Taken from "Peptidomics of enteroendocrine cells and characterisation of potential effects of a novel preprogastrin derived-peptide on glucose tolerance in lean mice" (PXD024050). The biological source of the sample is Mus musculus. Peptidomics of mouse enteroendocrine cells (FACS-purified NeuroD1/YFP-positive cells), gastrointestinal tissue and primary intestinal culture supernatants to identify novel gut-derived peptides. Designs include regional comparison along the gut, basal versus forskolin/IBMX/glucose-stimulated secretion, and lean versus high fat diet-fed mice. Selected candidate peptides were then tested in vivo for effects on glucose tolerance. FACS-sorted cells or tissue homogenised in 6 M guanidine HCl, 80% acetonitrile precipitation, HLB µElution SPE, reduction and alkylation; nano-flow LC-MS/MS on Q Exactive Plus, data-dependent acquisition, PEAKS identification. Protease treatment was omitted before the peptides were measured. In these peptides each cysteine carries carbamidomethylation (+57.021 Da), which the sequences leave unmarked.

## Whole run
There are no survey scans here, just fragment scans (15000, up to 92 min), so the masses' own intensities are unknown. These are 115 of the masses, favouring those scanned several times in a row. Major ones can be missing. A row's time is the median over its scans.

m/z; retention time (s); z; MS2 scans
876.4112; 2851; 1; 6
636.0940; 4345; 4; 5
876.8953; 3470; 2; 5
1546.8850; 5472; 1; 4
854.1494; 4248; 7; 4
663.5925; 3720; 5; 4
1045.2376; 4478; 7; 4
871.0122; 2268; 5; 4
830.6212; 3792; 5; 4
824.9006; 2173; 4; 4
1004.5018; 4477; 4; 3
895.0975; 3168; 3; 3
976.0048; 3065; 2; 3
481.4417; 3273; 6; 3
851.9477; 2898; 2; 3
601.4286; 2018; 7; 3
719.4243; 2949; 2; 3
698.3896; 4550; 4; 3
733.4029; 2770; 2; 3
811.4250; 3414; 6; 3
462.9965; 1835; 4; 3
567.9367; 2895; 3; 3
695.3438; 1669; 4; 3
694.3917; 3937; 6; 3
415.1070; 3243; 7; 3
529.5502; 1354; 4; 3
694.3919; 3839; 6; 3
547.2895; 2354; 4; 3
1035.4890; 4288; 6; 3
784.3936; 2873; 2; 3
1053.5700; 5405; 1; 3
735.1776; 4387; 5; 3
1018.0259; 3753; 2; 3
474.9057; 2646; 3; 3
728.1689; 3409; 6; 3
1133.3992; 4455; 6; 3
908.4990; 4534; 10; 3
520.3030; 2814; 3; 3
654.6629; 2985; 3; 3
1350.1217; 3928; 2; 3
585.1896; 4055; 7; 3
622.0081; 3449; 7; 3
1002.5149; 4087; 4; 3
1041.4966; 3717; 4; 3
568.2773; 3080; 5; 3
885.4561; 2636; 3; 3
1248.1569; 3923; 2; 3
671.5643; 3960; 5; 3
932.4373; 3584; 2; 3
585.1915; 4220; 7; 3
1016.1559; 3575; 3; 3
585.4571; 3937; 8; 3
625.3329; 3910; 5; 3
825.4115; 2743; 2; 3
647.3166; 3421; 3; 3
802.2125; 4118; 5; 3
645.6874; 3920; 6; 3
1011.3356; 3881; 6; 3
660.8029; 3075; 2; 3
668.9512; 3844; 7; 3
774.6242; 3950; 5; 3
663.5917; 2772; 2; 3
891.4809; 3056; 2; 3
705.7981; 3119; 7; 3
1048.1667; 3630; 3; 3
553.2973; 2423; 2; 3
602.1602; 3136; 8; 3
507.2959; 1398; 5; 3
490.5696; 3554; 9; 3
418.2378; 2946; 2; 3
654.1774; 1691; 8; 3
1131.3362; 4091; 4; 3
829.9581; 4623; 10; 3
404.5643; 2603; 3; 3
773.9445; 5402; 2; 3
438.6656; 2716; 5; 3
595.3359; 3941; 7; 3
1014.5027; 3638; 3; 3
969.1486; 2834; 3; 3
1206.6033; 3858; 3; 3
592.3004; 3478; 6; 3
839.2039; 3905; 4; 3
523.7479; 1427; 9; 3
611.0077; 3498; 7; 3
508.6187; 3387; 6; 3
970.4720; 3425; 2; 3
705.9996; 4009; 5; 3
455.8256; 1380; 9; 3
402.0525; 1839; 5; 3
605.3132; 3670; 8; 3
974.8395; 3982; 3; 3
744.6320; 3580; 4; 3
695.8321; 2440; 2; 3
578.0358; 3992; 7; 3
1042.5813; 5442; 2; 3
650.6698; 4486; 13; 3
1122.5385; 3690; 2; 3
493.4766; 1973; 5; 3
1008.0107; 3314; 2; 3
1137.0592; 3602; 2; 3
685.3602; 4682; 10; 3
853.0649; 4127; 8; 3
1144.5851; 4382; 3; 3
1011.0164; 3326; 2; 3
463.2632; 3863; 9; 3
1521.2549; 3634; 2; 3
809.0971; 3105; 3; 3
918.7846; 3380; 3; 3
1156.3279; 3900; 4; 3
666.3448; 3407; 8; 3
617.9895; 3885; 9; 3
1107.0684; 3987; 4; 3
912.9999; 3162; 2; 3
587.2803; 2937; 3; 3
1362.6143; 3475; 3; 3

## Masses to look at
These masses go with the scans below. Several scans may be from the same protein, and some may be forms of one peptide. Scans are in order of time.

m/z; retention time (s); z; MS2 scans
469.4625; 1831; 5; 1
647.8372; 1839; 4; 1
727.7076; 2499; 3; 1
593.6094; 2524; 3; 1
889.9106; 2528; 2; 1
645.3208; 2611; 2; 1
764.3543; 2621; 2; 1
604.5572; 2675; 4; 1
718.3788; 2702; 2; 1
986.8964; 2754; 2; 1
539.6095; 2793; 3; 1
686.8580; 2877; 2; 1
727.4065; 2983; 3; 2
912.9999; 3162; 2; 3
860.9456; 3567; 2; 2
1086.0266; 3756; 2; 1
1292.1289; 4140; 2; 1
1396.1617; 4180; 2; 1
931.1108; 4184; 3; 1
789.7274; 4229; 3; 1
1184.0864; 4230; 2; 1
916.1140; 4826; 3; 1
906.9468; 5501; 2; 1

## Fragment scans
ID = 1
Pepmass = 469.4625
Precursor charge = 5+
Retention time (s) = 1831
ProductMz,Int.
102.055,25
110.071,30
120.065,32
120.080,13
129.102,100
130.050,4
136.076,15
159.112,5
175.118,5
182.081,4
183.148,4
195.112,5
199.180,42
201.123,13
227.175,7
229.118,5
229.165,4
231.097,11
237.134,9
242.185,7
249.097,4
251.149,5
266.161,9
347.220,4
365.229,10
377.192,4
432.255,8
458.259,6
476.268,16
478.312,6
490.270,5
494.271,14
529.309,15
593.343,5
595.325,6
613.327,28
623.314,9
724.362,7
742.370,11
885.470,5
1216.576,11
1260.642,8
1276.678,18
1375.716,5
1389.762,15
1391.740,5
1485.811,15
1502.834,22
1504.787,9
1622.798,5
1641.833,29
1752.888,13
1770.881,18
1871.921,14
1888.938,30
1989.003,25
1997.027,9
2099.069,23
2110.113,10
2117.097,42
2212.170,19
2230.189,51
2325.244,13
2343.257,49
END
Best candidate: LIKVHLDKAQQNNVEHKVET
Confidence in the match: good
From: Small ribosomal subunit protein eS7 (Rps7, P62082)
Peaks accounted for:
| m/z | ion |
|---|---|
| 120.065 | y1 |
| 476.268 | y4 |
| 613.327 | y5 |
| 742.370 | y6 |
| 1752.888 | y15 |
| 1989.003 | y17 |
| 2117.097 | y18 |
| 2230.189 | y19 |
| 227.175 | b2 |
| 1502.834 | b13 |
| 102.055 | y1-H2O |
| 231.097 | y2-H2O |
| 458.259 | y4-H2O |
| 724.362 | y6-H2O |
| 1871.921 | y16-H2O |
| 2099.069 | y18-H2O |
| 2212.170 | y19-H2O |
| 1485.811 | b13-NH3 |
| 199.180 | a2 |
| 2343.257 | parent |
| 201.123 | LD-CO internal |
| 229.118 | LD internal |
| 237.134 | VH internal |
| 242.185 | IK internal |
| 251.149 | HL internal |
| 266.161 | HK internal |
| 365.229 | KVH internal |
| 478.312 | IKVH internal |
| 494.271 | HLDK internal |
| 110.071 | imm(H) |

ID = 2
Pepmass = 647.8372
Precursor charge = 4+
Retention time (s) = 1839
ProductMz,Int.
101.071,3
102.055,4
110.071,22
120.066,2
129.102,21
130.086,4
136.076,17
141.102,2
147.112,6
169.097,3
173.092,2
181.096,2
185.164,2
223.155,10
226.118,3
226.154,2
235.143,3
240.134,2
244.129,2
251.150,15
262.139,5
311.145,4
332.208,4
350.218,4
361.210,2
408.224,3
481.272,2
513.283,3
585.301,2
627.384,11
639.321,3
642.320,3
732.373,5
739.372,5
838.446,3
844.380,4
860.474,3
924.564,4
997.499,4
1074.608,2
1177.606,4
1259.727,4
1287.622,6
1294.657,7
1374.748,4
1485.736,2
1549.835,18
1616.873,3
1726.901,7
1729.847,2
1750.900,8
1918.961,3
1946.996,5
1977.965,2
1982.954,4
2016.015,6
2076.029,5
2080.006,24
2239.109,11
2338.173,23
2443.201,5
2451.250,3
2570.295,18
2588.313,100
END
Best candidate: HLVYESDQNKDGKLTKEEIVDK
Confidence in the match: firm
From: Calumenin (Calu, O35887)
Peaks accounted for:
| m/z | ion |
|---|---|
| 147.112 | y1 |
| 262.139 | y2 |
| 361.210 | y3 |
| 732.373 | y6 |
| 860.474 | y7 |
| 481.272 | y8 2+ |
| 1074.608 | y9 |
| 1259.727 | y11 |
| 1374.748 | y12 |
| 1616.873 | y14 |
| 1946.996 | y17 |
| 2076.029 | y18 |
| 2239.109 | y19 |
| 2338.173 | y20 |
| 585.301 | y20 4+ |
| 2451.250 | y21 |
| 251.150 | b2 |
| 350.218 | b3 |
| 513.283 | b4 |
| 642.320 | b5 |
| 844.380 | b7 |
| 129.102 | y1-H2O |
| 130.086 | y1-NH3 |
| 244.129 | y2-H2O |
| 1726.901 | y15-H2O |
| 332.208 | b3-H2O |
| 223.155 | a2 |
| 1294.657 | parent 2+ |
| 2588.313 | parent |
| 101.071 | imm(Q) |
| 102.055 | imm(E) |
| 110.071 | imm(H) |
| 136.076 | imm(Y) |

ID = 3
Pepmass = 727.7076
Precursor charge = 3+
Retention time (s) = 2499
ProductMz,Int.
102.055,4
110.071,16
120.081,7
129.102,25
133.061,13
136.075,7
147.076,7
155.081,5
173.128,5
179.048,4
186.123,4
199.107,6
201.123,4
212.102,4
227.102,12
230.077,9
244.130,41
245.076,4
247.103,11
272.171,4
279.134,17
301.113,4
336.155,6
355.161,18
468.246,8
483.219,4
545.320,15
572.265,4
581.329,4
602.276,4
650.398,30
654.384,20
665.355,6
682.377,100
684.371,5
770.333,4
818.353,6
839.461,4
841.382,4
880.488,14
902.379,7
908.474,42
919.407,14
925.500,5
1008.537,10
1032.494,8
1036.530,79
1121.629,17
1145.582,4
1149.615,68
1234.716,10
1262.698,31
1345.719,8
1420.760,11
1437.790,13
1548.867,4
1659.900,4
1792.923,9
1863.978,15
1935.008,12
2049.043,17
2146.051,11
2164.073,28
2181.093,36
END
Best candidate: RQLFHPEQLITGKEDAANN
Confidence in the match: firm
From: Tubulin alpha-1B chain (Tuba1b, P05213) (or a close relative)
Peaks accounted for:
| m/z | ion |
|---|---|
| 133.061 | y1 |
| 247.103 | y2 |
| 818.353 | y8 |
| 919.407 | y9 |
| 1032.494 | y10 |
| 1145.582 | y11 |
| 545.320 | b4 |
| 682.377 | b5 |
| 908.474 | b7 |
| 1036.530 | b8 |
| 1149.615 | b9 |
| 1262.698 | b10 |
| 1420.760 | b12 |
| 1548.867 | b13 |
| 839.461 | b14 2+ |
| 1792.923 | b15 |
| 1863.978 | b16 |
| 1935.008 | b17 |
| 2049.043 | b18 |
| 230.077 | y2-NH3 |
| 301.113 | y3-NH3 |
| 902.379 | y9-NH3 |
| 665.355 | b5-NH3 |
| 1345.719 | b11-H2O |
| 1659.900 | b14-H2O |
| 654.384 | a5 |
| 1008.537 | a8 |
| 2181.093 | parent |
| 186.123 | GK internal |
| 199.107 | PE-CO internal |
| 227.102 | PE internal |
| 245.076 | ED internal |
| 355.161 | PEQ internal |
| 468.246 | PEQL internal |
| 581.329 | PEQLI internal |
| 102.055 | imm(E) |
| 110.071 | imm(H) |
| 120.081 | imm(F) |

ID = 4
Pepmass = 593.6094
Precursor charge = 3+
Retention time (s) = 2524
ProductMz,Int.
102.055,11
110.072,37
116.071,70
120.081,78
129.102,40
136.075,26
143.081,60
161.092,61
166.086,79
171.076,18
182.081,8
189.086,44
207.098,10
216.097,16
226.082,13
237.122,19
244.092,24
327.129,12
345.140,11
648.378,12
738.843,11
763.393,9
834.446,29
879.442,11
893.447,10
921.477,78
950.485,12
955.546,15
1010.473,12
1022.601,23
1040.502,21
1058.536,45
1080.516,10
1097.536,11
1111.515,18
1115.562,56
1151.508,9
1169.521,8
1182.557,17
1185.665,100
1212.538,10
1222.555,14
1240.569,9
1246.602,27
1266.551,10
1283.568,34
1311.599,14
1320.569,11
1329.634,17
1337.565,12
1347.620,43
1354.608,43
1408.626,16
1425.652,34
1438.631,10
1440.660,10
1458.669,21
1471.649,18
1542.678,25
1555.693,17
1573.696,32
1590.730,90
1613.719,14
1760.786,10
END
Best candidate: STNETMGHSADRLAAAF
Confidence in the match: firm
From: Trifunctional enzyme subunit beta, mitochondrial (Hadhb, Q99JY0)
Peaks accounted for:
| m/z | ion |
|---|---|
| 166.086 | y1 |
| 237.122 | y2 |
| 648.378 | y6 |
| 834.446 | y8 |
| 921.477 | y9 |
| 1058.536 | y10 |
| 1115.562 | y11 |
| 1246.602 | y12 |
| 738.843 | y14 2+ |
| 1590.730 | y15 |
| 189.086 | b2 |
| 1471.649 | b14 |
| 1542.678 | b15 |
| 1613.719 | b16 |
| 1097.536 | y11-H2O |
| 1329.634 | y13-H2O |
| 1458.669 | y14-H2O |
| 1573.696 | y15-NH3 |
| 171.076 | b2-H2O |
| 161.092 | a2 |
| 143.081 | AA internal |
| 216.097 | TN internal |
| 226.082 | NE-H2O internal |
| 244.092 | NE internal |
| 327.129 | TNE-H2O internal |
| 345.140 | TNE internal |
| 102.055 | imm(E) |
| 110.072 | imm(H) |
| 120.081 | imm(F) |

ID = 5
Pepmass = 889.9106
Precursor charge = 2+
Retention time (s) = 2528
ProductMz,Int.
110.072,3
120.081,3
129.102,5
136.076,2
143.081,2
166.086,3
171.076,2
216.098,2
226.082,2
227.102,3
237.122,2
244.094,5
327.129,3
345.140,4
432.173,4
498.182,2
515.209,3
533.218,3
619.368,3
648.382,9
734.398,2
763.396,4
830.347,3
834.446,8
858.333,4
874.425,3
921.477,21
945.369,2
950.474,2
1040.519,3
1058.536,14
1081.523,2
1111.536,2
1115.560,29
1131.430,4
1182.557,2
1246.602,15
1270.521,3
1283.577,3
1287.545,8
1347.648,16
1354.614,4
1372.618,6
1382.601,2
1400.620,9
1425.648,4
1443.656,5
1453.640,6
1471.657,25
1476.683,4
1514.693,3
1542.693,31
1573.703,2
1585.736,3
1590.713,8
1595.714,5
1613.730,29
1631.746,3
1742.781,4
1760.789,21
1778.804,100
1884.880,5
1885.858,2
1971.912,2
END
The same neutral mass as scan 4, at another charge and at about the same time. Shared peaks include scan 4's y2, y6, y8, y9, y10, y11, y12 and y15.
Best candidate: STNETMGHSADRLAAAF
Confidence in the match: firm
From: Trifunctional enzyme subunit beta, mitochondrial (Hadhb, Q99JY0)
Peaks accounted for:
| m/z | ion |
|---|---|
| 166.086 | y1 |
| 237.122 | y2 |
| 648.382 | y6 |
| 834.446 | y8 |
| 921.477 | y9 |
| 1058.536 | y10 |
| 1115.560 | y11 |
| 1246.602 | y12 |
| 1347.648 | y13 |
| 1476.683 | y14 |
| 1590.713 | y15 |
| 432.173 | b4 |
| 533.218 | b5 |
| 858.333 | b8 |
| 945.369 | b9 |
| 1131.430 | b11 |
| 1287.545 | b12 |
| 1400.620 | b13 |
| 1471.657 | b14 |
| 1542.693 | b15 |
| 1613.730 | b16 |
| 1040.519 | y10-H2O |
| 1573.703 | y15-NH3 |
| 171.076 | b2-H2O |
| 515.209 | b5-H2O |
| 1270.521 | b12-NH3 |
| 1382.601 | b13-H2O |
| 1453.640 | b14-H2O |
| 1595.714 | b16-H2O |
| 830.347 | a8 |
| 1372.618 | a13 |
| 1443.656 | a14 |
| 1514.693 | a15 |
| 1585.736 | a16 |
| 1778.804 | parent |
| 143.081 | AA internal |
| 216.098 | TN internal |
| 226.082 | NE-H2O internal |
| 244.094 | NE internal |
| 327.129 | TNE-H2O internal |
| 345.140 | TNE internal |
| 110.072 | imm(H) |
| 120.081 | imm(F) |

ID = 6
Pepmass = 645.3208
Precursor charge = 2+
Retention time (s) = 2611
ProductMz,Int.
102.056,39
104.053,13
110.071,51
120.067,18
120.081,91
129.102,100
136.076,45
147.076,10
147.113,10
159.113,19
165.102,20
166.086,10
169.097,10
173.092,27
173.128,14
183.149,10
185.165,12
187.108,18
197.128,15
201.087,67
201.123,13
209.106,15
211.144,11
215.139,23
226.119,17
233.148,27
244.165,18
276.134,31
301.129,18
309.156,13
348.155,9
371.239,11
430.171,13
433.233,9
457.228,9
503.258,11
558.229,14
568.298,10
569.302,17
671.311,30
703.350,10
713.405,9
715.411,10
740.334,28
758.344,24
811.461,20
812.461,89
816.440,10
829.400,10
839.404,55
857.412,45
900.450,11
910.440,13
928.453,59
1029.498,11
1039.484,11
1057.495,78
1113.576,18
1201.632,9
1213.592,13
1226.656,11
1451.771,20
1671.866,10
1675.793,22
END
Best candidate: YHEQLSVAEIT
Confidence in the match: firm
From: Tubulin alpha-1B chain (Tuba1b, P05213) (or a close relative)
Peaks accounted for:
| m/z | ion |
|---|---|
| 120.067 | y1 |
| 233.148 | y2 |
| 433.233 | y4 |
| 301.129 | b2 |
| 430.171 | b3 |
| 558.229 | b4 |
| 671.311 | b5 |
| 758.344 | b6 |
| 857.412 | b7 |
| 928.453 | b8 |
| 1057.495 | b9 |
| 102.056 | y1-H2O |
| 215.139 | y2-H2O |
| 740.334 | b6-H2O |
| 839.404 | b7-H2O |
| 910.440 | b8-H2O |
| 1039.484 | b9-H2O |
| 900.450 | a8 |
| 1029.498 | a9 |
| 110.071 | imm(H) |
| 136.076 | imm(Y) |

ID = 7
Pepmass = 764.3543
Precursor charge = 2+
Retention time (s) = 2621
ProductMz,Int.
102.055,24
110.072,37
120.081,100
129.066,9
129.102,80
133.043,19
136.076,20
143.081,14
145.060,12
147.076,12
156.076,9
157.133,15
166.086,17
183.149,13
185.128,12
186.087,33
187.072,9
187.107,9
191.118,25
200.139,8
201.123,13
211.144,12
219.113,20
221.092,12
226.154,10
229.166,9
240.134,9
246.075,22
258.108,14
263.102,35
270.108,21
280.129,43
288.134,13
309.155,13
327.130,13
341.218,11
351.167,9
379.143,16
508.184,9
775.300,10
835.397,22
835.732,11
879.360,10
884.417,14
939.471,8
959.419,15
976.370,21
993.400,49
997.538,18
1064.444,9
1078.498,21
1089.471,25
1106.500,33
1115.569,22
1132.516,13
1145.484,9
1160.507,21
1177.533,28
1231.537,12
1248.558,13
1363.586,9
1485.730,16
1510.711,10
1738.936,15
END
Best candidate: FACEKNENLAANF
Confidence in the match: good
From: UV excision repair protein RAD23 homolog A (Rad23a, P54726) (or a close relative)
Peaks accounted for:
| m/z | ion |
|---|---|
| 166.086 | y1 |
| 280.129 | y2 |
| 351.167 | y3 |
| 219.113 | b2 |
| 379.143 | b3 |
| 508.184 | b4 |
| 879.360 | b7 |
| 993.400 | b8 |
| 1106.500 | b9 |
| 1177.533 | b10 |
| 1248.558 | b11 |
| 263.102 | y2-NH3 |
| 1132.516 | y10-NH3 |
| 1363.586 | y12-NH3 |
| 976.370 | b8-NH3 |
| 1089.471 | b9-NH3 |
| 1160.507 | b10-NH3 |
| 1231.537 | b11-NH3 |
| 191.118 | a2 |
| 1078.498 | a9 |
| 143.081 | AA internal |
| 157.133 | LA-CO internal |
| 185.128 | LA internal |
| 186.087 | AN internal |
| 102.055 | imm(E) |
| 120.081 | imm(F) |
| 133.043 | imm(C(cam)) |

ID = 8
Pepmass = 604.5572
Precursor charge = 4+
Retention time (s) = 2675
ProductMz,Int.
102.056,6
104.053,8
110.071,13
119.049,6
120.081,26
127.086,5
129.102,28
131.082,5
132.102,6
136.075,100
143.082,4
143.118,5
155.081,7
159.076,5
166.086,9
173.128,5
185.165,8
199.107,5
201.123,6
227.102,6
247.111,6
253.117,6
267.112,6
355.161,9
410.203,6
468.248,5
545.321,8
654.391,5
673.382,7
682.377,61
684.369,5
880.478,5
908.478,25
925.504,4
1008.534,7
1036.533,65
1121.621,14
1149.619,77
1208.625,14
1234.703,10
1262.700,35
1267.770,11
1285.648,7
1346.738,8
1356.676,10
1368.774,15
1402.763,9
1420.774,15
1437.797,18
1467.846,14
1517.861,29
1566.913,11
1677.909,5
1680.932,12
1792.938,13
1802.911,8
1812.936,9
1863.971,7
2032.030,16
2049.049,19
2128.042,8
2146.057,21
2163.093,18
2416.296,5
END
Against scan 3, the neutral mass is about 234.10 Da heavier. Shared peaks include that scan's b7, b8, b9, b10, b12, b15, b16 and b18.
Best candidate: RQLFHPEQLITGKEDAANNYA
Confidence in the match: firm
From: Tubulin alpha-1B chain (Tuba1b, P05213) (or a close relative)
Peaks accounted for:
| m/z | ion |
|---|---|
| 253.117 | y2 |
| 545.321 | b4 |
| 682.377 | b5 |
| 908.478 | b7 |
| 1036.533 | b8 |
| 1149.619 | b9 |
| 1262.700 | b10 |
| 1420.774 | b12 |
| 1677.909 | b14 |
| 1792.938 | b15 |
| 1863.971 | b16 |
| 2049.049 | b18 |
| 2163.093 | b19 |
| 1402.763 | b12-H2O |
| 2032.030 | b18-NH3 |
| 2146.057 | b19-NH3 |
| 880.478 | a7 |
| 1008.534 | a8 |
| 1121.621 | a9 |
| 1234.703 | a10 |
| 131.082 | TG-CO internal |
| 143.082 | AA internal |
| 159.076 | TG internal |
| 199.107 | PE-CO internal |
| 227.102 | PE internal |
| 355.161 | PEQ internal |
| 468.248 | PEQL internal |
| 102.056 | imm(E) |
| 110.071 | imm(H) |
| 120.081 | imm(F) |
| 136.075 | imm(Y) |

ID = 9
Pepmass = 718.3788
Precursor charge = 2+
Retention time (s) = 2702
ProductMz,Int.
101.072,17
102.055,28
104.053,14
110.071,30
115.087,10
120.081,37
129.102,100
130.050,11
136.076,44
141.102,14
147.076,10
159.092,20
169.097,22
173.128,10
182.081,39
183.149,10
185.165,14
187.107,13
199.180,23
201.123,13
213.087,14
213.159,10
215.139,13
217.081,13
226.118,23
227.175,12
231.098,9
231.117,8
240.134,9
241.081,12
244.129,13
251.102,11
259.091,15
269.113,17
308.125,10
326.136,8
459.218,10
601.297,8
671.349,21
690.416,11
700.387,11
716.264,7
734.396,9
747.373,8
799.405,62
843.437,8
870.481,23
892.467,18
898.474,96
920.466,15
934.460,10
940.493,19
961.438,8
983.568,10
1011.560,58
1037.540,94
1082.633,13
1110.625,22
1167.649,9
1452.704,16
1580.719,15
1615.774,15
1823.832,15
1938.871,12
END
Best candidate: RQTVADQVLVGSY
Confidence in the match: firm
From: Eukaryotic translation initiation factor 6 (Eif6, O55135)
Peaks accounted for:
| m/z | ion |
|---|---|
| 182.081 | y1 |
| 269.113 | y2 |
| 326.136 | y3 |
| 671.349 | b6 |
| 799.405 | b7 |
| 898.474 | b8 |
| 1011.560 | b9 |
| 1110.625 | b10 |
| 1167.649 | b11 |
| 251.102 | y2-H2O |
| 308.125 | y3-H2O |
| 934.460 | y9-NH3 |
| 870.481 | a8 |
| 983.568 | a9 |
| 1082.633 | a10 |
| 226.118 | VGS-H2O internal |
| 244.129 | VGS internal |
| 101.072 | imm(Q) |
| 136.076 | imm(Y) |

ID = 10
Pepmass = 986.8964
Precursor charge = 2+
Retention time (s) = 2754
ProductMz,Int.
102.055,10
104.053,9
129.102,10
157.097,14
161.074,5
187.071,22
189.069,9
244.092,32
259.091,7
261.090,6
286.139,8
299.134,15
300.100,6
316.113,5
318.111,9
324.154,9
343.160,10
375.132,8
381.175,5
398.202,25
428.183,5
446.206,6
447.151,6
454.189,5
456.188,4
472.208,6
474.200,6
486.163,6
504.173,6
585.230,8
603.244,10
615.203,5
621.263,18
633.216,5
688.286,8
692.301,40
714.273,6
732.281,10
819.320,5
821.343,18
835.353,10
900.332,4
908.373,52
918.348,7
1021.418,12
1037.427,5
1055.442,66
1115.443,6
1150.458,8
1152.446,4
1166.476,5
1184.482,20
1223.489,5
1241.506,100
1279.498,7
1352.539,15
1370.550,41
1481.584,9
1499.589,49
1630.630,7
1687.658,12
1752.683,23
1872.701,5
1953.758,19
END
Best candidate: VGEGMEEGEFSEAREDMA
Confidence in the match: firm
From: Tubulin alpha-1B chain (Tuba1b, P05213) (or a close relative)
Peaks accounted for:
| m/z | ion |
|---|---|
| 621.263 | y5 |
| 692.301 | y6 |
| 821.343 | y7 |
| 908.373 | y8 |
| 1055.442 | y9 |
| 1184.482 | y10 |
| 1241.506 | y11 |
| 1370.550 | y12 |
| 1499.589 | y13 |
| 1630.630 | y14 |
| 1687.658 | y15 |
| 157.097 | b2 |
| 286.139 | b3 |
| 343.160 | b4 |
| 474.200 | b5 |
| 603.244 | b6 |
| 732.281 | b7 |
| 918.348 | b9 |
| 1152.446 | b11 |
| 1752.683 | b16 |
| 318.111 | y3-H2O |
| 447.151 | y4-H2O |
| 1037.427 | y9-H2O |
| 1166.476 | y10-H2O |
| 1223.489 | y11-H2O |
| 1481.584 | y13-H2O |
| 456.188 | b5-H2O |
| 585.230 | b6-H2O |
| 714.273 | b7-H2O |
| 900.332 | b9-H2O |
| 129.102 | a2 |
| 446.206 | a5 |
| 161.074 | GM-CO internal |
| 187.071 | GE internal |
| 189.069 | GM internal |
| 244.092 | GEG internal |
| 259.091 | EE internal |
| 261.090 | ME internal |
| 316.113 | EEG internal |
| 375.132 | GEGM internal |
| 102.055 | imm(E) |
| 104.053 | imm(M) |

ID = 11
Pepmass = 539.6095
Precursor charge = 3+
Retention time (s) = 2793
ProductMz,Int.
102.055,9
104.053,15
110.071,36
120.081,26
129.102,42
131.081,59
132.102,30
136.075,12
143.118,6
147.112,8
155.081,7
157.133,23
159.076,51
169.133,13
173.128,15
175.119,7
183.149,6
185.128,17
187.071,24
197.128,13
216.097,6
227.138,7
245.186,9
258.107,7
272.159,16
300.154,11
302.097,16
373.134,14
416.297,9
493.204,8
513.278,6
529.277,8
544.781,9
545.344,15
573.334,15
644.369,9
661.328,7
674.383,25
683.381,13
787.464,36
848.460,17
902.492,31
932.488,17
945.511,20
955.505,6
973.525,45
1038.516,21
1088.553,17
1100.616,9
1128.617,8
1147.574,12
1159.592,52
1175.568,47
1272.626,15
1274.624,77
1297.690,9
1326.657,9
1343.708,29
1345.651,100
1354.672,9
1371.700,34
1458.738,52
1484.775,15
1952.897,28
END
Best candidate: SALADADADLEERLK
Confidence in the match: firm
From: Charged multivesicular body protein 2a (Chmp2a, Q9DB34)
Peaks accounted for:
| m/z | ion |
|---|---|
| 147.112 | y1 |
| 416.297 | y3 |
| 545.344 | y4 |
| 674.383 | y5 |
| 787.464 | y6 |
| 902.492 | y7 |
| 973.525 | y8 |
| 1088.553 | y9 |
| 544.781 | y9 2+ |
| 1159.592 | y10 |
| 1274.624 | y11 |
| 1345.651 | y12 |
| 1458.738 | y13 |
| 159.076 | b2 |
| 272.159 | b3 |
| 129.102 | y1-H2O |
| 131.081 | a2 |
| 157.133 | AL-CO internal |
| 185.128 | AL internal |
| 187.071 | AD internal |
| 258.107 | ADA internal |
| 300.154 | LAD internal |
| 302.097 | DAD internal |
| 373.134 | ADAD internal |
| 102.055 | imm(E) |

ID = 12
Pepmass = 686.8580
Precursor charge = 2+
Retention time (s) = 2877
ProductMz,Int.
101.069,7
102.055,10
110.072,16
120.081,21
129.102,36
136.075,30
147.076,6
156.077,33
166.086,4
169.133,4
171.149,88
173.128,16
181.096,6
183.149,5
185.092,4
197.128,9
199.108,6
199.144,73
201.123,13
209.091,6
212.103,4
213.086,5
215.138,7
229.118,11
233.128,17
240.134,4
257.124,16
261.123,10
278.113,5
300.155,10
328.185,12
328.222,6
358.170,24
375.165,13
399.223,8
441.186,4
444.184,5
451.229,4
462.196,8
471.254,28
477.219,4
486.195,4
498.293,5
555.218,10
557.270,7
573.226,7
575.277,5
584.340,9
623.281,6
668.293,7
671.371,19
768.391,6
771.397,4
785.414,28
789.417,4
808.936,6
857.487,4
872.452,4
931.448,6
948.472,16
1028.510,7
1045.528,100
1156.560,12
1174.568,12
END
Best candidate: VVEPYNSILTTH
Confidence in the match: firm
From: Tubulin alpha-1B chain (Tuba1b, P05213) (or a close relative)
Peaks accounted for:
| m/z | ion |
|---|---|
| 156.077 | y1 |
| 257.124 | y2 |
| 358.170 | y3 |
| 471.254 | y4 |
| 584.340 | y5 |
| 671.371 | y6 |
| 785.414 | y7 |
| 948.472 | y8 |
| 1045.528 | y9 |
| 1174.568 | y10 |
| 199.144 | b2 |
| 328.185 | b3 |
| 768.391 | y7-NH3 |
| 931.448 | y8-NH3 |
| 1028.510 | y9-NH3 |
| 1156.560 | y10-H2O |
| 171.149 | a2 |
| 173.128 | SI-CO internal |
| 197.128 | LT-H2O internal |
| 201.123 | SI internal |
| 215.138 | LT internal |
| 229.118 | VE internal |
| 233.128 | PY-CO internal |
| 261.123 | PY internal |
| 278.113 | YN internal |
| 328.222 | ILT internal |
| 375.165 | PYN internal |
| 462.196 | PYNS internal |
| 575.277 | PYNSI internal |
| 102.055 | imm(E) |
| 110.072 | imm(H) |
| 136.075 | imm(Y) |

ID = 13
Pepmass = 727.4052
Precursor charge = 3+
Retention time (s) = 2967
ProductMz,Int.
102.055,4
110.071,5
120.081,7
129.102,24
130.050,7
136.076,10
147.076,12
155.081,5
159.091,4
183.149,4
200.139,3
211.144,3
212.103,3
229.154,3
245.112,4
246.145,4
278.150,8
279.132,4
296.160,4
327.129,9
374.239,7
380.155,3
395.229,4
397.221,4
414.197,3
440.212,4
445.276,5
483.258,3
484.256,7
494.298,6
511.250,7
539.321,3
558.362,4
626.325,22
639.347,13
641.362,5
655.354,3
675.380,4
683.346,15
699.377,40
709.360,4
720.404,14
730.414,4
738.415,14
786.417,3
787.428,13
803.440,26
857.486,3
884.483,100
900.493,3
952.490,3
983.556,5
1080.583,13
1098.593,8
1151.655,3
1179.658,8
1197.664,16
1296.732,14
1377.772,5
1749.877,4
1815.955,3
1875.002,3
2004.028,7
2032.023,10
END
Best candidate: KVGINYQPPTVVPGGDLAKVQ
Confidence in the match: firm
From: Tubulin alpha-1B chain (Tuba1b, P05213) (or a close relative)
Peaks accounted for:
| m/z | ion |
|---|---|
| 147.076 | y1 |
| 246.145 | y2 |
| 374.239 | y3 |
| 445.276 | y4 |
| 558.362 | y5 |
| 730.414 | y7 |
| 787.428 | y8 |
| 884.483 | y9 |
| 983.556 | y10 |
| 1377.772 | y14 |
| 675.380 | b6 |
| 803.440 | b7 |
| 900.493 | b8 |
| 1098.593 | b10 |
| 1197.664 | b11 |
| 1296.732 | b12 |
| 130.050 | y1-NH3 |
| 211.144 | b2-NH3 |
| 786.417 | b7-NH3 |
| 1080.583 | b10-H2O |
| 1179.658 | b11-H2O |
| 155.081 | PG internal |
| 200.139 | AK internal |
| 212.103 | PGG internal |
| 278.150 | PPT-H2O internal |
| 296.160 | PPT internal |
| 327.129 | PGGD internal |
| 395.229 | PPTV internal |
| 440.212 | PGGDL internal |
| 494.298 | PPTVV internal |
| 511.250 | PGGDLA internal |
| 136.076 | imm(Y) |

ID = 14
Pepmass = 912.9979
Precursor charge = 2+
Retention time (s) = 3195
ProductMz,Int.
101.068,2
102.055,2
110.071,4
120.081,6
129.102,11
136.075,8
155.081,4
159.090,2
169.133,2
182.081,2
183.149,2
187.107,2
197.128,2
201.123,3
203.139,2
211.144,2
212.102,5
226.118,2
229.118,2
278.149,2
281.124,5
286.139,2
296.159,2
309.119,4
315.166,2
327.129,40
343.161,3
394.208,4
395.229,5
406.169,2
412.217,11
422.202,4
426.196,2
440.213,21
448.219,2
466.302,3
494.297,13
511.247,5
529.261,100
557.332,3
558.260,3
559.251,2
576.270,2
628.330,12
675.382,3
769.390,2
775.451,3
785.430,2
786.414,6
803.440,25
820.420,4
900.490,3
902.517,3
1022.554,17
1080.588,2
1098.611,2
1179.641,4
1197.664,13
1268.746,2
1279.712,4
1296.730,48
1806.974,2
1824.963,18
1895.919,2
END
Against scan 13, this peptide measures about 355.21 Da lighter. The peaks in common include that scan's b6, b7, b8, b11 and b12. Shifted by that mass: that scan's y9 to 529.261 (y6 here), y10 to 628.330 (y7 here), y14 to 1022.554 (y11 here).
Best candidate: KVGINYQPPTVVPGGDLA
Confidence in the match: good
From: Tubulin alpha-1B chain (Tuba1b, P05213) (or a close relative)
Peaks accounted for:
| m/z | ion |
|---|---|
| 203.139 | y2 |
| 529.261 | y6 |
| 628.330 | y7 |
| 1022.554 | y11 |
| 675.382 | b6 |
| 803.440 | b7 |
| 900.490 | b8 |
| 1197.664 | b11 |
| 1296.730 | b12 |
| 511.247 | y6-H2O |
| 211.144 | b2-NH3 |
| 785.430 | b7-H2O |
| 786.414 | b7-NH3 |
| 1080.588 | b10-H2O |
| 1179.641 | b11-H2O |
| 1279.712 | b12-NH3 |
| 775.451 | a7 |
| 155.081 | PG internal |
| 169.133 | VP-CO internal |
| 197.128 | VP internal |
| 201.123 | TV internal |
| 212.102 | PGG internal |
| 226.118 | QP internal |
| 229.118 | DL internal |
| 278.149 | PPT-H2O internal |
| 286.139 | GDL internal |
| 296.159 | PPT internal |
| 327.129 | PGGD internal |
| 343.161 | GGDL internal |
| 395.229 | PPTV internal |
| 406.169 | NYQ internal |
| 440.213 | PGGDL internal |
| 448.219 | GINY internal |
| 494.297 | PPTVV internal |
| 136.075 | imm(Y) |

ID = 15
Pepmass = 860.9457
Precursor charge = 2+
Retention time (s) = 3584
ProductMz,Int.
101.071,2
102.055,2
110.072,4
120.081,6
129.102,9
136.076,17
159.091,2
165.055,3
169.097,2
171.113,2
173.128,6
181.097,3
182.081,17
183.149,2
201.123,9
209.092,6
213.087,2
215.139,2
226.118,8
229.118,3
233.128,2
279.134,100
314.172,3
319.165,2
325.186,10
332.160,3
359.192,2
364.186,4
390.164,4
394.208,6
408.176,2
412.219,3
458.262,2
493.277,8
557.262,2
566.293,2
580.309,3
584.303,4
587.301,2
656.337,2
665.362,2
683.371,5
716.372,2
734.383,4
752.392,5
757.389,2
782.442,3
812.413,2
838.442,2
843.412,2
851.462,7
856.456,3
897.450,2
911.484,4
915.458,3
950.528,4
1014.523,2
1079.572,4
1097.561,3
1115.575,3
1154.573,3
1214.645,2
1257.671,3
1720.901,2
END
Best candidate: SIYPAPQVSTAVVEPY
Confidence in the match: firm
From: Tubulin alpha-1B chain (Tuba1b, P05213) (or a close relative)
Peaks accounted for:
| m/z | ion |
|---|---|
| 182.081 | y1 |
| 279.134 | y2 |
| 408.176 | y3 |
| 201.123 | b2 |
| 364.186 | b3 |
| 757.389 | b7 |
| 856.456 | b8 |
| 1115.575 | b11 |
| 1214.645 | b12 |
| 390.164 | y3-H2O |
| 838.442 | b8-H2O |
| 1097.561 | b11-H2O |
| 173.128 | a2 |
| 169.097 | PA internal |
| 171.113 | AV internal |
| 226.118 | PQ internal |
| 229.118 | VE internal |
| 325.186 | PQV internal |
| 332.160 | YPA internal |
| 359.192 | VSTA internal |
| 394.208 | PAPQ internal |
| 412.219 | PQVS internal |
| 493.277 | PAPQV internal |
| 580.309 | PAPQVS internal |
| 584.303 | PQVSTA internal |
| 101.071 | imm(Q) |
| 102.055 | imm(E) |
| 136.076 | imm(Y) |

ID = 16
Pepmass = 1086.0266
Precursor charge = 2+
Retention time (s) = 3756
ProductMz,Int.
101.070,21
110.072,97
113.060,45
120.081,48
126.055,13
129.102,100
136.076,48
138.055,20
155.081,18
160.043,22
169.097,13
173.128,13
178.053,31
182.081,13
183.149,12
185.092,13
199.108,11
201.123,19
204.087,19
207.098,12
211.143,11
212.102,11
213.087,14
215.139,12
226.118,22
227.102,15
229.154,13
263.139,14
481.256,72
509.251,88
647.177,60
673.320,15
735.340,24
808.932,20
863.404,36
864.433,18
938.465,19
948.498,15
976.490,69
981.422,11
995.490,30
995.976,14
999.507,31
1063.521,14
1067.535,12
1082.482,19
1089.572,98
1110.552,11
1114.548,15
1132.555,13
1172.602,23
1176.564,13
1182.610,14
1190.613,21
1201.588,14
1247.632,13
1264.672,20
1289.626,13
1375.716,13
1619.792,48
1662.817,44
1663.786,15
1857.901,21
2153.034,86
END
Best candidate: (-17.03)-QLFHPEQLITGKEDAANNY
Confidence in the match: firm
From: Tubulin alpha-1B chain (Tuba1b, P05213) (or a close relative)
Peaks accounted for:
| m/z | ion |
|---|---|
| 182.081 | y1 |
| 981.422 | y9 |
| 1082.482 | y10 |
| 1662.817 | y15 |
| 509.251 | b4 |
| 735.340 | b6 |
| 863.404 | b7 |
| 976.490 | b8 |
| 1089.572 | b9 |
| 1190.613 | b10 |
| 1247.632 | b11 |
| 1375.716 | b12 |
| 1619.792 | b14 |
| 938.465 | b17 2+ |
| 995.490 | b18 2+ |
| 1172.602 | b10-H2O |
| 1857.901 | b17-H2O |
| 481.256 | a4 |
| 948.498 | a8 |
| 199.108 | PE-CO internal |
| 215.139 | IT internal |
| 227.102 | PE internal |
| 101.070 | imm(Q) |
| 110.072 | imm(H) |
| 120.081 | imm(F) |
| 136.076 | imm(Y) |

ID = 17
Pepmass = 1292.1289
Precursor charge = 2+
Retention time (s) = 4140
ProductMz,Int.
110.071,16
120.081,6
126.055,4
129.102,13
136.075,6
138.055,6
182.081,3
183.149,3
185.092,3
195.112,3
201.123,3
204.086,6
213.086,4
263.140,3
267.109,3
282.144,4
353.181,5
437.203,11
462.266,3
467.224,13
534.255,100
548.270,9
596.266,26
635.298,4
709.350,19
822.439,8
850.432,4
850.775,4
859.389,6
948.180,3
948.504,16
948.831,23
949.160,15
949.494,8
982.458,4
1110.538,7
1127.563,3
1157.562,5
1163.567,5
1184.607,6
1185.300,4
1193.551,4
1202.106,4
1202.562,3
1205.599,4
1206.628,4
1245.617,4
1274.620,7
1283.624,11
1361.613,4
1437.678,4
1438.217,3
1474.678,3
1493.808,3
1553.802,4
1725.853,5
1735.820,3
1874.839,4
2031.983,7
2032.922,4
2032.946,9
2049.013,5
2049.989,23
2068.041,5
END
Best candidate: (+42.01)-STVHEILCKLSLEGDHSTPPSAY
Confidence in the match: firm
From: Annexin A2 (Anxa2, P07356)
Peaks accounted for:
| m/z | ion |
|---|---|
| 182.081 | y1 |
| 437.203 | y4 |
| 534.255 | y5 |
| 635.298 | y6 |
| 859.389 | y8 |
| 467.224 | b4 |
| 596.266 | b5 |
| 709.350 | b6 |
| 822.439 | b7 |
| 982.458 | b8 |
| 2049.989 | b18 |
| 213.086 | b2-H2O |
| 2031.983 | b18-H2O |
| 2032.946 | b18-NH3 |
| 1157.562 | b21-NH3 2+ |
| 185.092 | PS internal |
| 195.112 | PP internal |
| 201.123 | TV internal |
| 267.109 | HE internal |
| 282.144 | PPS internal |
| 353.181 | PPSA internal |
| 110.071 | imm(H) |
| 136.075 | imm(Y) |

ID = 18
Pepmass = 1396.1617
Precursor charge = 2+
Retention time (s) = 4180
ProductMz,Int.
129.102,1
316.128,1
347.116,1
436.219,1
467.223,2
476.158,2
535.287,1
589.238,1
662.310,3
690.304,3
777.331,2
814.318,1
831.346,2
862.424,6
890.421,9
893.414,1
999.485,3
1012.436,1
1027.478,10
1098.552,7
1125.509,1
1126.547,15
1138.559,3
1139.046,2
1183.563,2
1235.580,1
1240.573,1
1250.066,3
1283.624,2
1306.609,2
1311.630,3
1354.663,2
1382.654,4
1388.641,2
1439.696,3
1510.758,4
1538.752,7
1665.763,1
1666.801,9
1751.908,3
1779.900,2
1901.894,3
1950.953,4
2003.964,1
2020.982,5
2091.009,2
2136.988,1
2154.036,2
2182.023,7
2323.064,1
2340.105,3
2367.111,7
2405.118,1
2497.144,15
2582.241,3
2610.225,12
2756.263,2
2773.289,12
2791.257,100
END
Best candidate: MRECISIHVGQAGVQIGNACWELY
Confidence in the match: firm
From: Tubulin alpha-1B chain (Tuba1b, P05213) (or a close relative)
Peaks accounted for:
| m/z | ion |
|---|---|
| 1125.509 | y9 |
| 1665.763 | y15 |
| 1901.894 | y17 |
| 690.304 | b5 |
| 777.331 | b6 |
| 890.421 | b7 |
| 1027.478 | b8 |
| 1126.547 | b9 |
| 1183.563 | b10 |
| 1311.630 | b11 |
| 1382.654 | b12 |
| 1439.696 | b13 |
| 1538.752 | b14 |
| 1666.801 | b15 |
| 1779.900 | b16 |
| 1950.953 | b18 |
| 2182.023 | b20 |
| 2497.144 | b22 |
| 2610.225 | b23 |
| 999.485 | y18-NH3 2+ |
| 2003.964 | b19-H2O |
| 1240.573 | b22-NH3 2+ |
| 662.310 | a5 |
| 862.424 | a7 |
| 1098.552 | a9 |
| 1283.624 | a11 |
| 1354.663 | a12 |
| 1510.758 | a14 |
| 1751.908 | a16 |
| 2154.036 | a20 |
| 2582.241 | a23 |
| 476.158 | CWE internal |
| 589.238 | CWEL internal |

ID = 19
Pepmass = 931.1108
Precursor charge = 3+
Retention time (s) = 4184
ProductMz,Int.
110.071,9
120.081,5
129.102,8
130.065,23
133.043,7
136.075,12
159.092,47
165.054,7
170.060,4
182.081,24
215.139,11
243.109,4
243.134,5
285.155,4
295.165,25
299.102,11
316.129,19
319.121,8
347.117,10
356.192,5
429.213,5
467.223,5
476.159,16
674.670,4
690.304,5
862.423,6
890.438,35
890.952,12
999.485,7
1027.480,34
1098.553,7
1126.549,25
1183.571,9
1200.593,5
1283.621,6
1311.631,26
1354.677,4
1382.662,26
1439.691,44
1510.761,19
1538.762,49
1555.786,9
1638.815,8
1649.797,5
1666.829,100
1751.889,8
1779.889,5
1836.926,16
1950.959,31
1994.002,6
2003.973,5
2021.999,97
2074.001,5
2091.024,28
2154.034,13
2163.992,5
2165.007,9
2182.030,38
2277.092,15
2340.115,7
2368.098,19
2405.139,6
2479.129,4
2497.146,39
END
The same neutral mass as scan 18, in a different charge state and at about the same time. Shared peaks include that scan's b12, b13, b14, b15, b16, b18, b20 and b22.
Best candidate: MRECISIHVGQAGVQIGNACWELY
Confidence in the match: firm
From: Tubulin alpha-1B chain (Tuba1b, P05213) (or a close relative)
Peaks accounted for:
| m/z | ion |
|---|---|
| 182.081 | y1 |
| 295.165 | y2 |
| 690.304 | b5 |
| 1027.480 | b8 |
| 1126.549 | b9 |
| 1183.571 | b10 |
| 1311.631 | b11 |
| 1382.662 | b12 |
| 1439.691 | b13 |
| 1538.762 | b14 |
| 1666.829 | b15 |
| 1779.889 | b16 |
| 1836.926 | b17 |
| 1950.959 | b18 |
| 2021.999 | b19 |
| 2182.030 | b20 |
| 2368.098 | b21 |
| 2497.146 | b22 |
| 999.485 | y18-NH3 2+ |
| 1649.797 | b15-NH3 |
| 2003.973 | b19-H2O |
| 2163.992 | b20-H2O |
| 2165.007 | b20-NH3 |
| 2479.129 | b22-H2O |
| 1098.553 | a9 |
| 1354.677 | a12 |
| 1510.761 | a14 |
| 1638.815 | a15 |
| 1994.002 | a19 |
| 2154.034 | a20 |
| 2340.115 | a21 |
| 215.139 | EL-CO internal |
| 243.109 | GNA internal |
| 243.134 | EL internal |
| 285.155 | VGQ internal |
| 316.129 | WE internal |
| 319.121 | CW-CO internal |
| 347.117 | CW internal |
| 356.192 | VGQA internal |
| 429.213 | WEL internal |
| 476.159 | CWE internal |
| 110.071 | imm(H) |
| 133.043 | imm(C(cam)) |
| 136.075 | imm(Y) |
| 159.092 | imm(W) |

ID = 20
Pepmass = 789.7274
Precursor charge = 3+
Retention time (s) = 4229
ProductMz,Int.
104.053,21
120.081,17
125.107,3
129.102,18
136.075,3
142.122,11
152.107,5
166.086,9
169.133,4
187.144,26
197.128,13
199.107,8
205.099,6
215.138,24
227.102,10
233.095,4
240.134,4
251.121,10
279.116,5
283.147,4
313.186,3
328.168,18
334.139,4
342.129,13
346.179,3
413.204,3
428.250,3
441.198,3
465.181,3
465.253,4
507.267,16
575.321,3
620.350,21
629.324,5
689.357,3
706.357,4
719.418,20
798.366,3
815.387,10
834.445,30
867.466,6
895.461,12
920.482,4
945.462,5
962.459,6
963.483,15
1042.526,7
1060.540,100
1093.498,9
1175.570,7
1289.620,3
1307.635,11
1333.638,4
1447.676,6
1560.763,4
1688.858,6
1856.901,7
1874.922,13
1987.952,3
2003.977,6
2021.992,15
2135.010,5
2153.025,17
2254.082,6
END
Best candidate: LTMFGEKLNGTDPEDVIRNAF
Confidence in the match: firm
From: Myosin regulatory light polypeptide 9 (Myl9, Q9CQ19) (or a close relative)
Peaks accounted for:
| m/z | ion |
|---|---|
| 166.086 | y1 |
| 507.267 | y4 |
| 620.350 | y5 |
| 719.418 | y6 |
| 834.445 | y7 |
| 963.483 | y8 |
| 1060.540 | y9 |
| 1175.570 | y10 |
| 1333.638 | y12 |
| 1447.676 | y13 |
| 1560.763 | y14 |
| 1688.858 | y15 |
| 1874.922 | y17 |
| 2021.992 | y18 |
| 2153.025 | y19 |
| 2254.082 | y20 |
| 215.138 | b2 |
| 346.179 | b3 |
| 920.482 | b8 |
| 1307.635 | b12 |
| 334.139 | y3-NH3 |
| 1042.526 | y9-H2O |
| 1856.901 | y17-H2O |
| 2003.977 | y18-H2O |
| 2135.010 | y19-H2O |
| 197.128 | b2-H2O |
| 328.168 | b3-H2O |
| 1289.620 | b12-H2O |
| 187.144 | a2 |
| 199.107 | PE-CO internal |
| 205.099 | TM-CO internal |
| 227.102 | PE internal |
| 233.095 | TM internal |
| 251.121 | MF-CO internal |
| 279.116 | MF internal |
| 342.129 | DPE internal |
| 428.250 | GEKL internal |
| 441.198 | PEDV internal |
| 465.181 | MFGE internal |
| 104.053 | imm(M) |
| 120.081 | imm(F) |

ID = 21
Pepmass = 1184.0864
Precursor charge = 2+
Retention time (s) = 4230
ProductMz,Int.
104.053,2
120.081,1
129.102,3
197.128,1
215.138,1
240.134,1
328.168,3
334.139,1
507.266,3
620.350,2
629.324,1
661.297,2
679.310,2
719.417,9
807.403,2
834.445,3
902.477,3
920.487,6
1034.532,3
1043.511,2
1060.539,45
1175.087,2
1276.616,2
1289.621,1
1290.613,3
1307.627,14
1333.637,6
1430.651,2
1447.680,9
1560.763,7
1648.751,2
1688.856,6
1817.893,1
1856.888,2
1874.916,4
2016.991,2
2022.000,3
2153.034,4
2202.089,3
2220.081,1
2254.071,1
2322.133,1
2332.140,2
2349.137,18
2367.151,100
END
The same neutral mass as scan 20, in a different charge state and at about the same time. The peaks in common include scan 20's y12, y13, y14, y15, y17, y18, y19 and y20.
Best candidate: LTMFGEKLNGTDPEDVIRNAF
Confidence in the match: firm
From: Myosin regulatory light polypeptide 9 (Myl9, Q9CQ19) (or a close relative)
Peaks accounted for:
| m/z | ion |
|---|---|
| 507.266 | y4 |
| 620.350 | y5 |
| 719.417 | y6 |
| 834.445 | y7 |
| 1060.539 | y9 |
| 1276.616 | y11 |
| 1333.637 | y12 |
| 1447.680 | y13 |
| 1560.763 | y14 |
| 1688.856 | y15 |
| 1817.893 | y16 |
| 1874.916 | y17 |
| 2022.000 | y18 |
| 2153.034 | y19 |
| 2254.071 | y20 |
| 215.138 | b2 |
| 679.310 | b6 |
| 807.403 | b7 |
| 920.487 | b8 |
| 1034.532 | b9 |
| 1307.627 | b12 |
| 1648.751 | b15 |
| 2016.991 | b18 |
| 2202.089 | b20 |
| 334.139 | y3-NH3 |
| 1043.511 | y9-NH3 |
| 1430.651 | y13-NH3 |
| 197.128 | b2-H2O |
| 328.168 | b3-H2O |
| 661.297 | b6-H2O |
| 902.477 | b8-H2O |
| 1289.621 | b12-H2O |
| 1175.087 | parent-H2O 2+ |
| 2367.151 | parent |
| 104.053 | imm(M) |
| 120.081 | imm(F) |

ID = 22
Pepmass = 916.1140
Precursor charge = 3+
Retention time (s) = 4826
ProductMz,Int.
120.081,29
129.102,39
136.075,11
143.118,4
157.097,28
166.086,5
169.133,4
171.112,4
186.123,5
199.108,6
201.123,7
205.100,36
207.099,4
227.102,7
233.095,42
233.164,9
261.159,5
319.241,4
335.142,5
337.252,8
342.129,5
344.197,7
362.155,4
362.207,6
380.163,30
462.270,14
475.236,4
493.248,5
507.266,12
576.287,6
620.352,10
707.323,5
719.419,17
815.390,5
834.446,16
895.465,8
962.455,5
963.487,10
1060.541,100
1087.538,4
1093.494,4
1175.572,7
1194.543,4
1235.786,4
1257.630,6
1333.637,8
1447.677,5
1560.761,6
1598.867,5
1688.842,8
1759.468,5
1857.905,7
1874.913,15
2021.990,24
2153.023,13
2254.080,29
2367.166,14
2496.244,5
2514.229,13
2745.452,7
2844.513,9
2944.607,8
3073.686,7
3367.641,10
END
Relative to scan 20, this peptide measures about 379.16 Da heavier. The peaks in common include scan 20's y10, y12, y13, y14, y17, y18, y19 and y20.
Best candidate: TMFLTMFGEKLNGTDPEDVIRNAF
Confidence in the match: firm
From: Myosin regulatory light polypeptide 9 (Myl9, Q9CQ19) (or a close relative)
Peaks accounted for:
| m/z | ion |
|---|---|
| 166.086 | y1 |
| 507.266 | y4 |
| 620.352 | y5 |
| 719.419 | y6 |
| 834.446 | y7 |
| 963.487 | y8 |
| 1060.541 | y9 |
| 1175.572 | y10 |
| 1333.637 | y12 |
| 1447.677 | y13 |
| 1560.761 | y14 |
| 1874.913 | y17 |
| 2021.990 | y18 |
| 2153.023 | y19 |
| 2254.080 | y20 |
| 2367.166 | y21 |
| 2514.229 | y22 |
| 1257.630 | y22 2+ |
| 233.095 | b2 |
| 380.163 | b3 |
| 493.248 | b4 |
| 1857.905 | y17-NH3 |
| 362.155 | b3-H2O |
| 475.236 | b4-H2O |
| 576.287 | b5-H2O |
| 707.323 | b6-H2O |
| 205.100 | a2 |
| 199.108 | PE-CO internal |
| 227.102 | PE internal |
| 233.164 | FL-CO internal |
| 261.159 | FL internal |
| 342.129 | DPE internal |
| 344.197 | FLT-H2O internal |
| 362.207 | FLT internal |
| 120.081 | imm(F) |

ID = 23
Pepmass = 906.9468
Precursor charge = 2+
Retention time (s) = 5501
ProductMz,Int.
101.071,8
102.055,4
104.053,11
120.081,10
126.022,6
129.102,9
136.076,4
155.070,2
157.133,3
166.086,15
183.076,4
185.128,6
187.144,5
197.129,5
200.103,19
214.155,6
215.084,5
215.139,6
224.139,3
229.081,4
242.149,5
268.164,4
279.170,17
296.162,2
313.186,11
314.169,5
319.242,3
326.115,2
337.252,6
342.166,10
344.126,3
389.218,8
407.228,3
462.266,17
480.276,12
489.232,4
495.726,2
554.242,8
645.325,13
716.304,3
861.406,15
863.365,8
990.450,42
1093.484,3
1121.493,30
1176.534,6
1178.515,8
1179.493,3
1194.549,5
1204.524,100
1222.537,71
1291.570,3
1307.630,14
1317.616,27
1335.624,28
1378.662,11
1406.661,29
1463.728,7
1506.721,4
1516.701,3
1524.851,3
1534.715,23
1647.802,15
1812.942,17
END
Best candidate: (+42.01)-GELFRSEEMTLAQLF
Confidence in the match: firm
From: V-type proton ATPase 116 kDa subunit a 1 (Atp6v0a1, Q9Z1G4)
Peaks accounted for:
| m/z | ion |
|---|---|
| 166.086 | y1 |
| 279.170 | y2 |
| 407.228 | y3 |
| 229.081 | b2 |
| 342.166 | b3 |
| 489.232 | b4 |
| 861.406 | b7 |
| 990.450 | b8 |
| 495.726 | b8 2+ |
| 1121.493 | b9 |
| 1222.537 | b10 |
| 1335.624 | b11 |
| 1406.661 | b12 |
| 1534.715 | b13 |
| 1647.802 | b14 |
| 389.218 | y3-H2O |
| 1307.630 | y11-NH3 |
| 1204.524 | b10-H2O |
| 1317.616 | b11-H2O |
| 1516.701 | b13-H2O |
| 314.169 | a3 |
| 1194.549 | a10 |
| 1378.662 | a12 |
| 1506.721 | a13 |
| 157.133 | LA-CO internal |
| 185.128 | LA internal |
| 187.144 | TL-CO internal |
| 197.129 | TL-H2O internal |
| 200.103 | AQ internal |
| 214.155 | QL-CO internal |
| 215.139 | TL internal |
| 242.149 | QL internal |
| 313.186 | LAQ internal |
| 101.071 | imm(Q) |
| 102.055 | imm(E) |
| 104.053 | imm(M) |
| 120.081 | imm(F) |

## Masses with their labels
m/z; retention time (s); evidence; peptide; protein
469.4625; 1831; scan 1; LIKVHLDKAQQNNVEHKVET; Rps7
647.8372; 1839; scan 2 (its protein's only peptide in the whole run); HLVYESDQNKDGKLTKEEIVDK; Calu (rests on one peptide)
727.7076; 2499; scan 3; RQLFHPEQLITGKEDAANN; Tuba1b (or a close relative)
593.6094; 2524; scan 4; STNETMGHSADRLAAAF; Hadhb
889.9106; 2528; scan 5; STNETMGHSADRLAAAF; Hadhb
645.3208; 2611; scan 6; YHEQLSVAEIT; Tuba1b (or a close relative)
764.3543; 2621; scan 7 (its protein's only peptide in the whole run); FACEKNENLAANF; Rad23a (or a close relative) (rests on one peptide)
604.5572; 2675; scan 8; RQLFHPEQLITGKEDAANNYA; Tuba1b (or a close relative)
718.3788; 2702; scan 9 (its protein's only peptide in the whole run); RQTVADQVLVGSY; Eif6 (rests on one peptide)
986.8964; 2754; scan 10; VGEGMEEGEFSEAREDMA; Tuba1b (or a close relative)
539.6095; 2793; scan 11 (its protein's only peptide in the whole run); SALADADADLEERLK; Chmp2a (rests on one peptide)
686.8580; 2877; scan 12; VVEPYNSILTTH; Tuba1b (or a close relative)
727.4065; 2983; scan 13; KVGINYQPPTVVPGGDLAKVQ; Tuba1b (or a close relative)
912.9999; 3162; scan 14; KVGINYQPPTVVPGGDLA; Tuba1b (or a close relative)
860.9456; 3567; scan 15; SIYPAPQVSTAVVEPY; Tuba1b (or a close relative)
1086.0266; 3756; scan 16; (-17.03)-QLFHPEQLITGKEDAANNY; Tuba1b (or a close relative)
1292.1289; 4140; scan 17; (+42.01)-STVHEILCKLSLEGDHSTPPSAY; Anxa2
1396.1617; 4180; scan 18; MRECISIHVGQAGVQIGNACWELY; Tuba1b (or a close relative)
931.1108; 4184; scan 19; MRECISIHVGQAGVQIGNACWELY; Tuba1b (or a close relative)
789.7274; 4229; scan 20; LTMFGEKLNGTDPEDVIRNAF; Myl9 (or a close relative)
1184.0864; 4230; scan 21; LTMFGEKLNGTDPEDVIRNAF; Myl9 (or a close relative)
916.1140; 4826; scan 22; TMFLTMFGEKLNGTDPEDVIRNAF; Myl9 (or a close relative)
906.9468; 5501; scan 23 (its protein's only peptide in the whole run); (+42.01)-GELFRSEEMTLAQLF; Atp6v0a1 (rests on one peptide)

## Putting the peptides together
- Scans 3, 6, 8, 10, 12, 13, 14, 15, 16, 18 and 19: 10 peptides of Tubulin alpha-1B chain (Tuba1b, P05213). These scans cover residues 1-24, 84-104, 170-192, 282-292, 352-372 and 409-426 of its 451 residues. Each could also come from a close relative.
- Scans 20, 21 and 22: 2 peptides of Myosin regulatory light polypeptide 9 (Myl9, Q9CQ19). These scans cover residues 84-107 of its 172 residues. Each could also come from a close relative.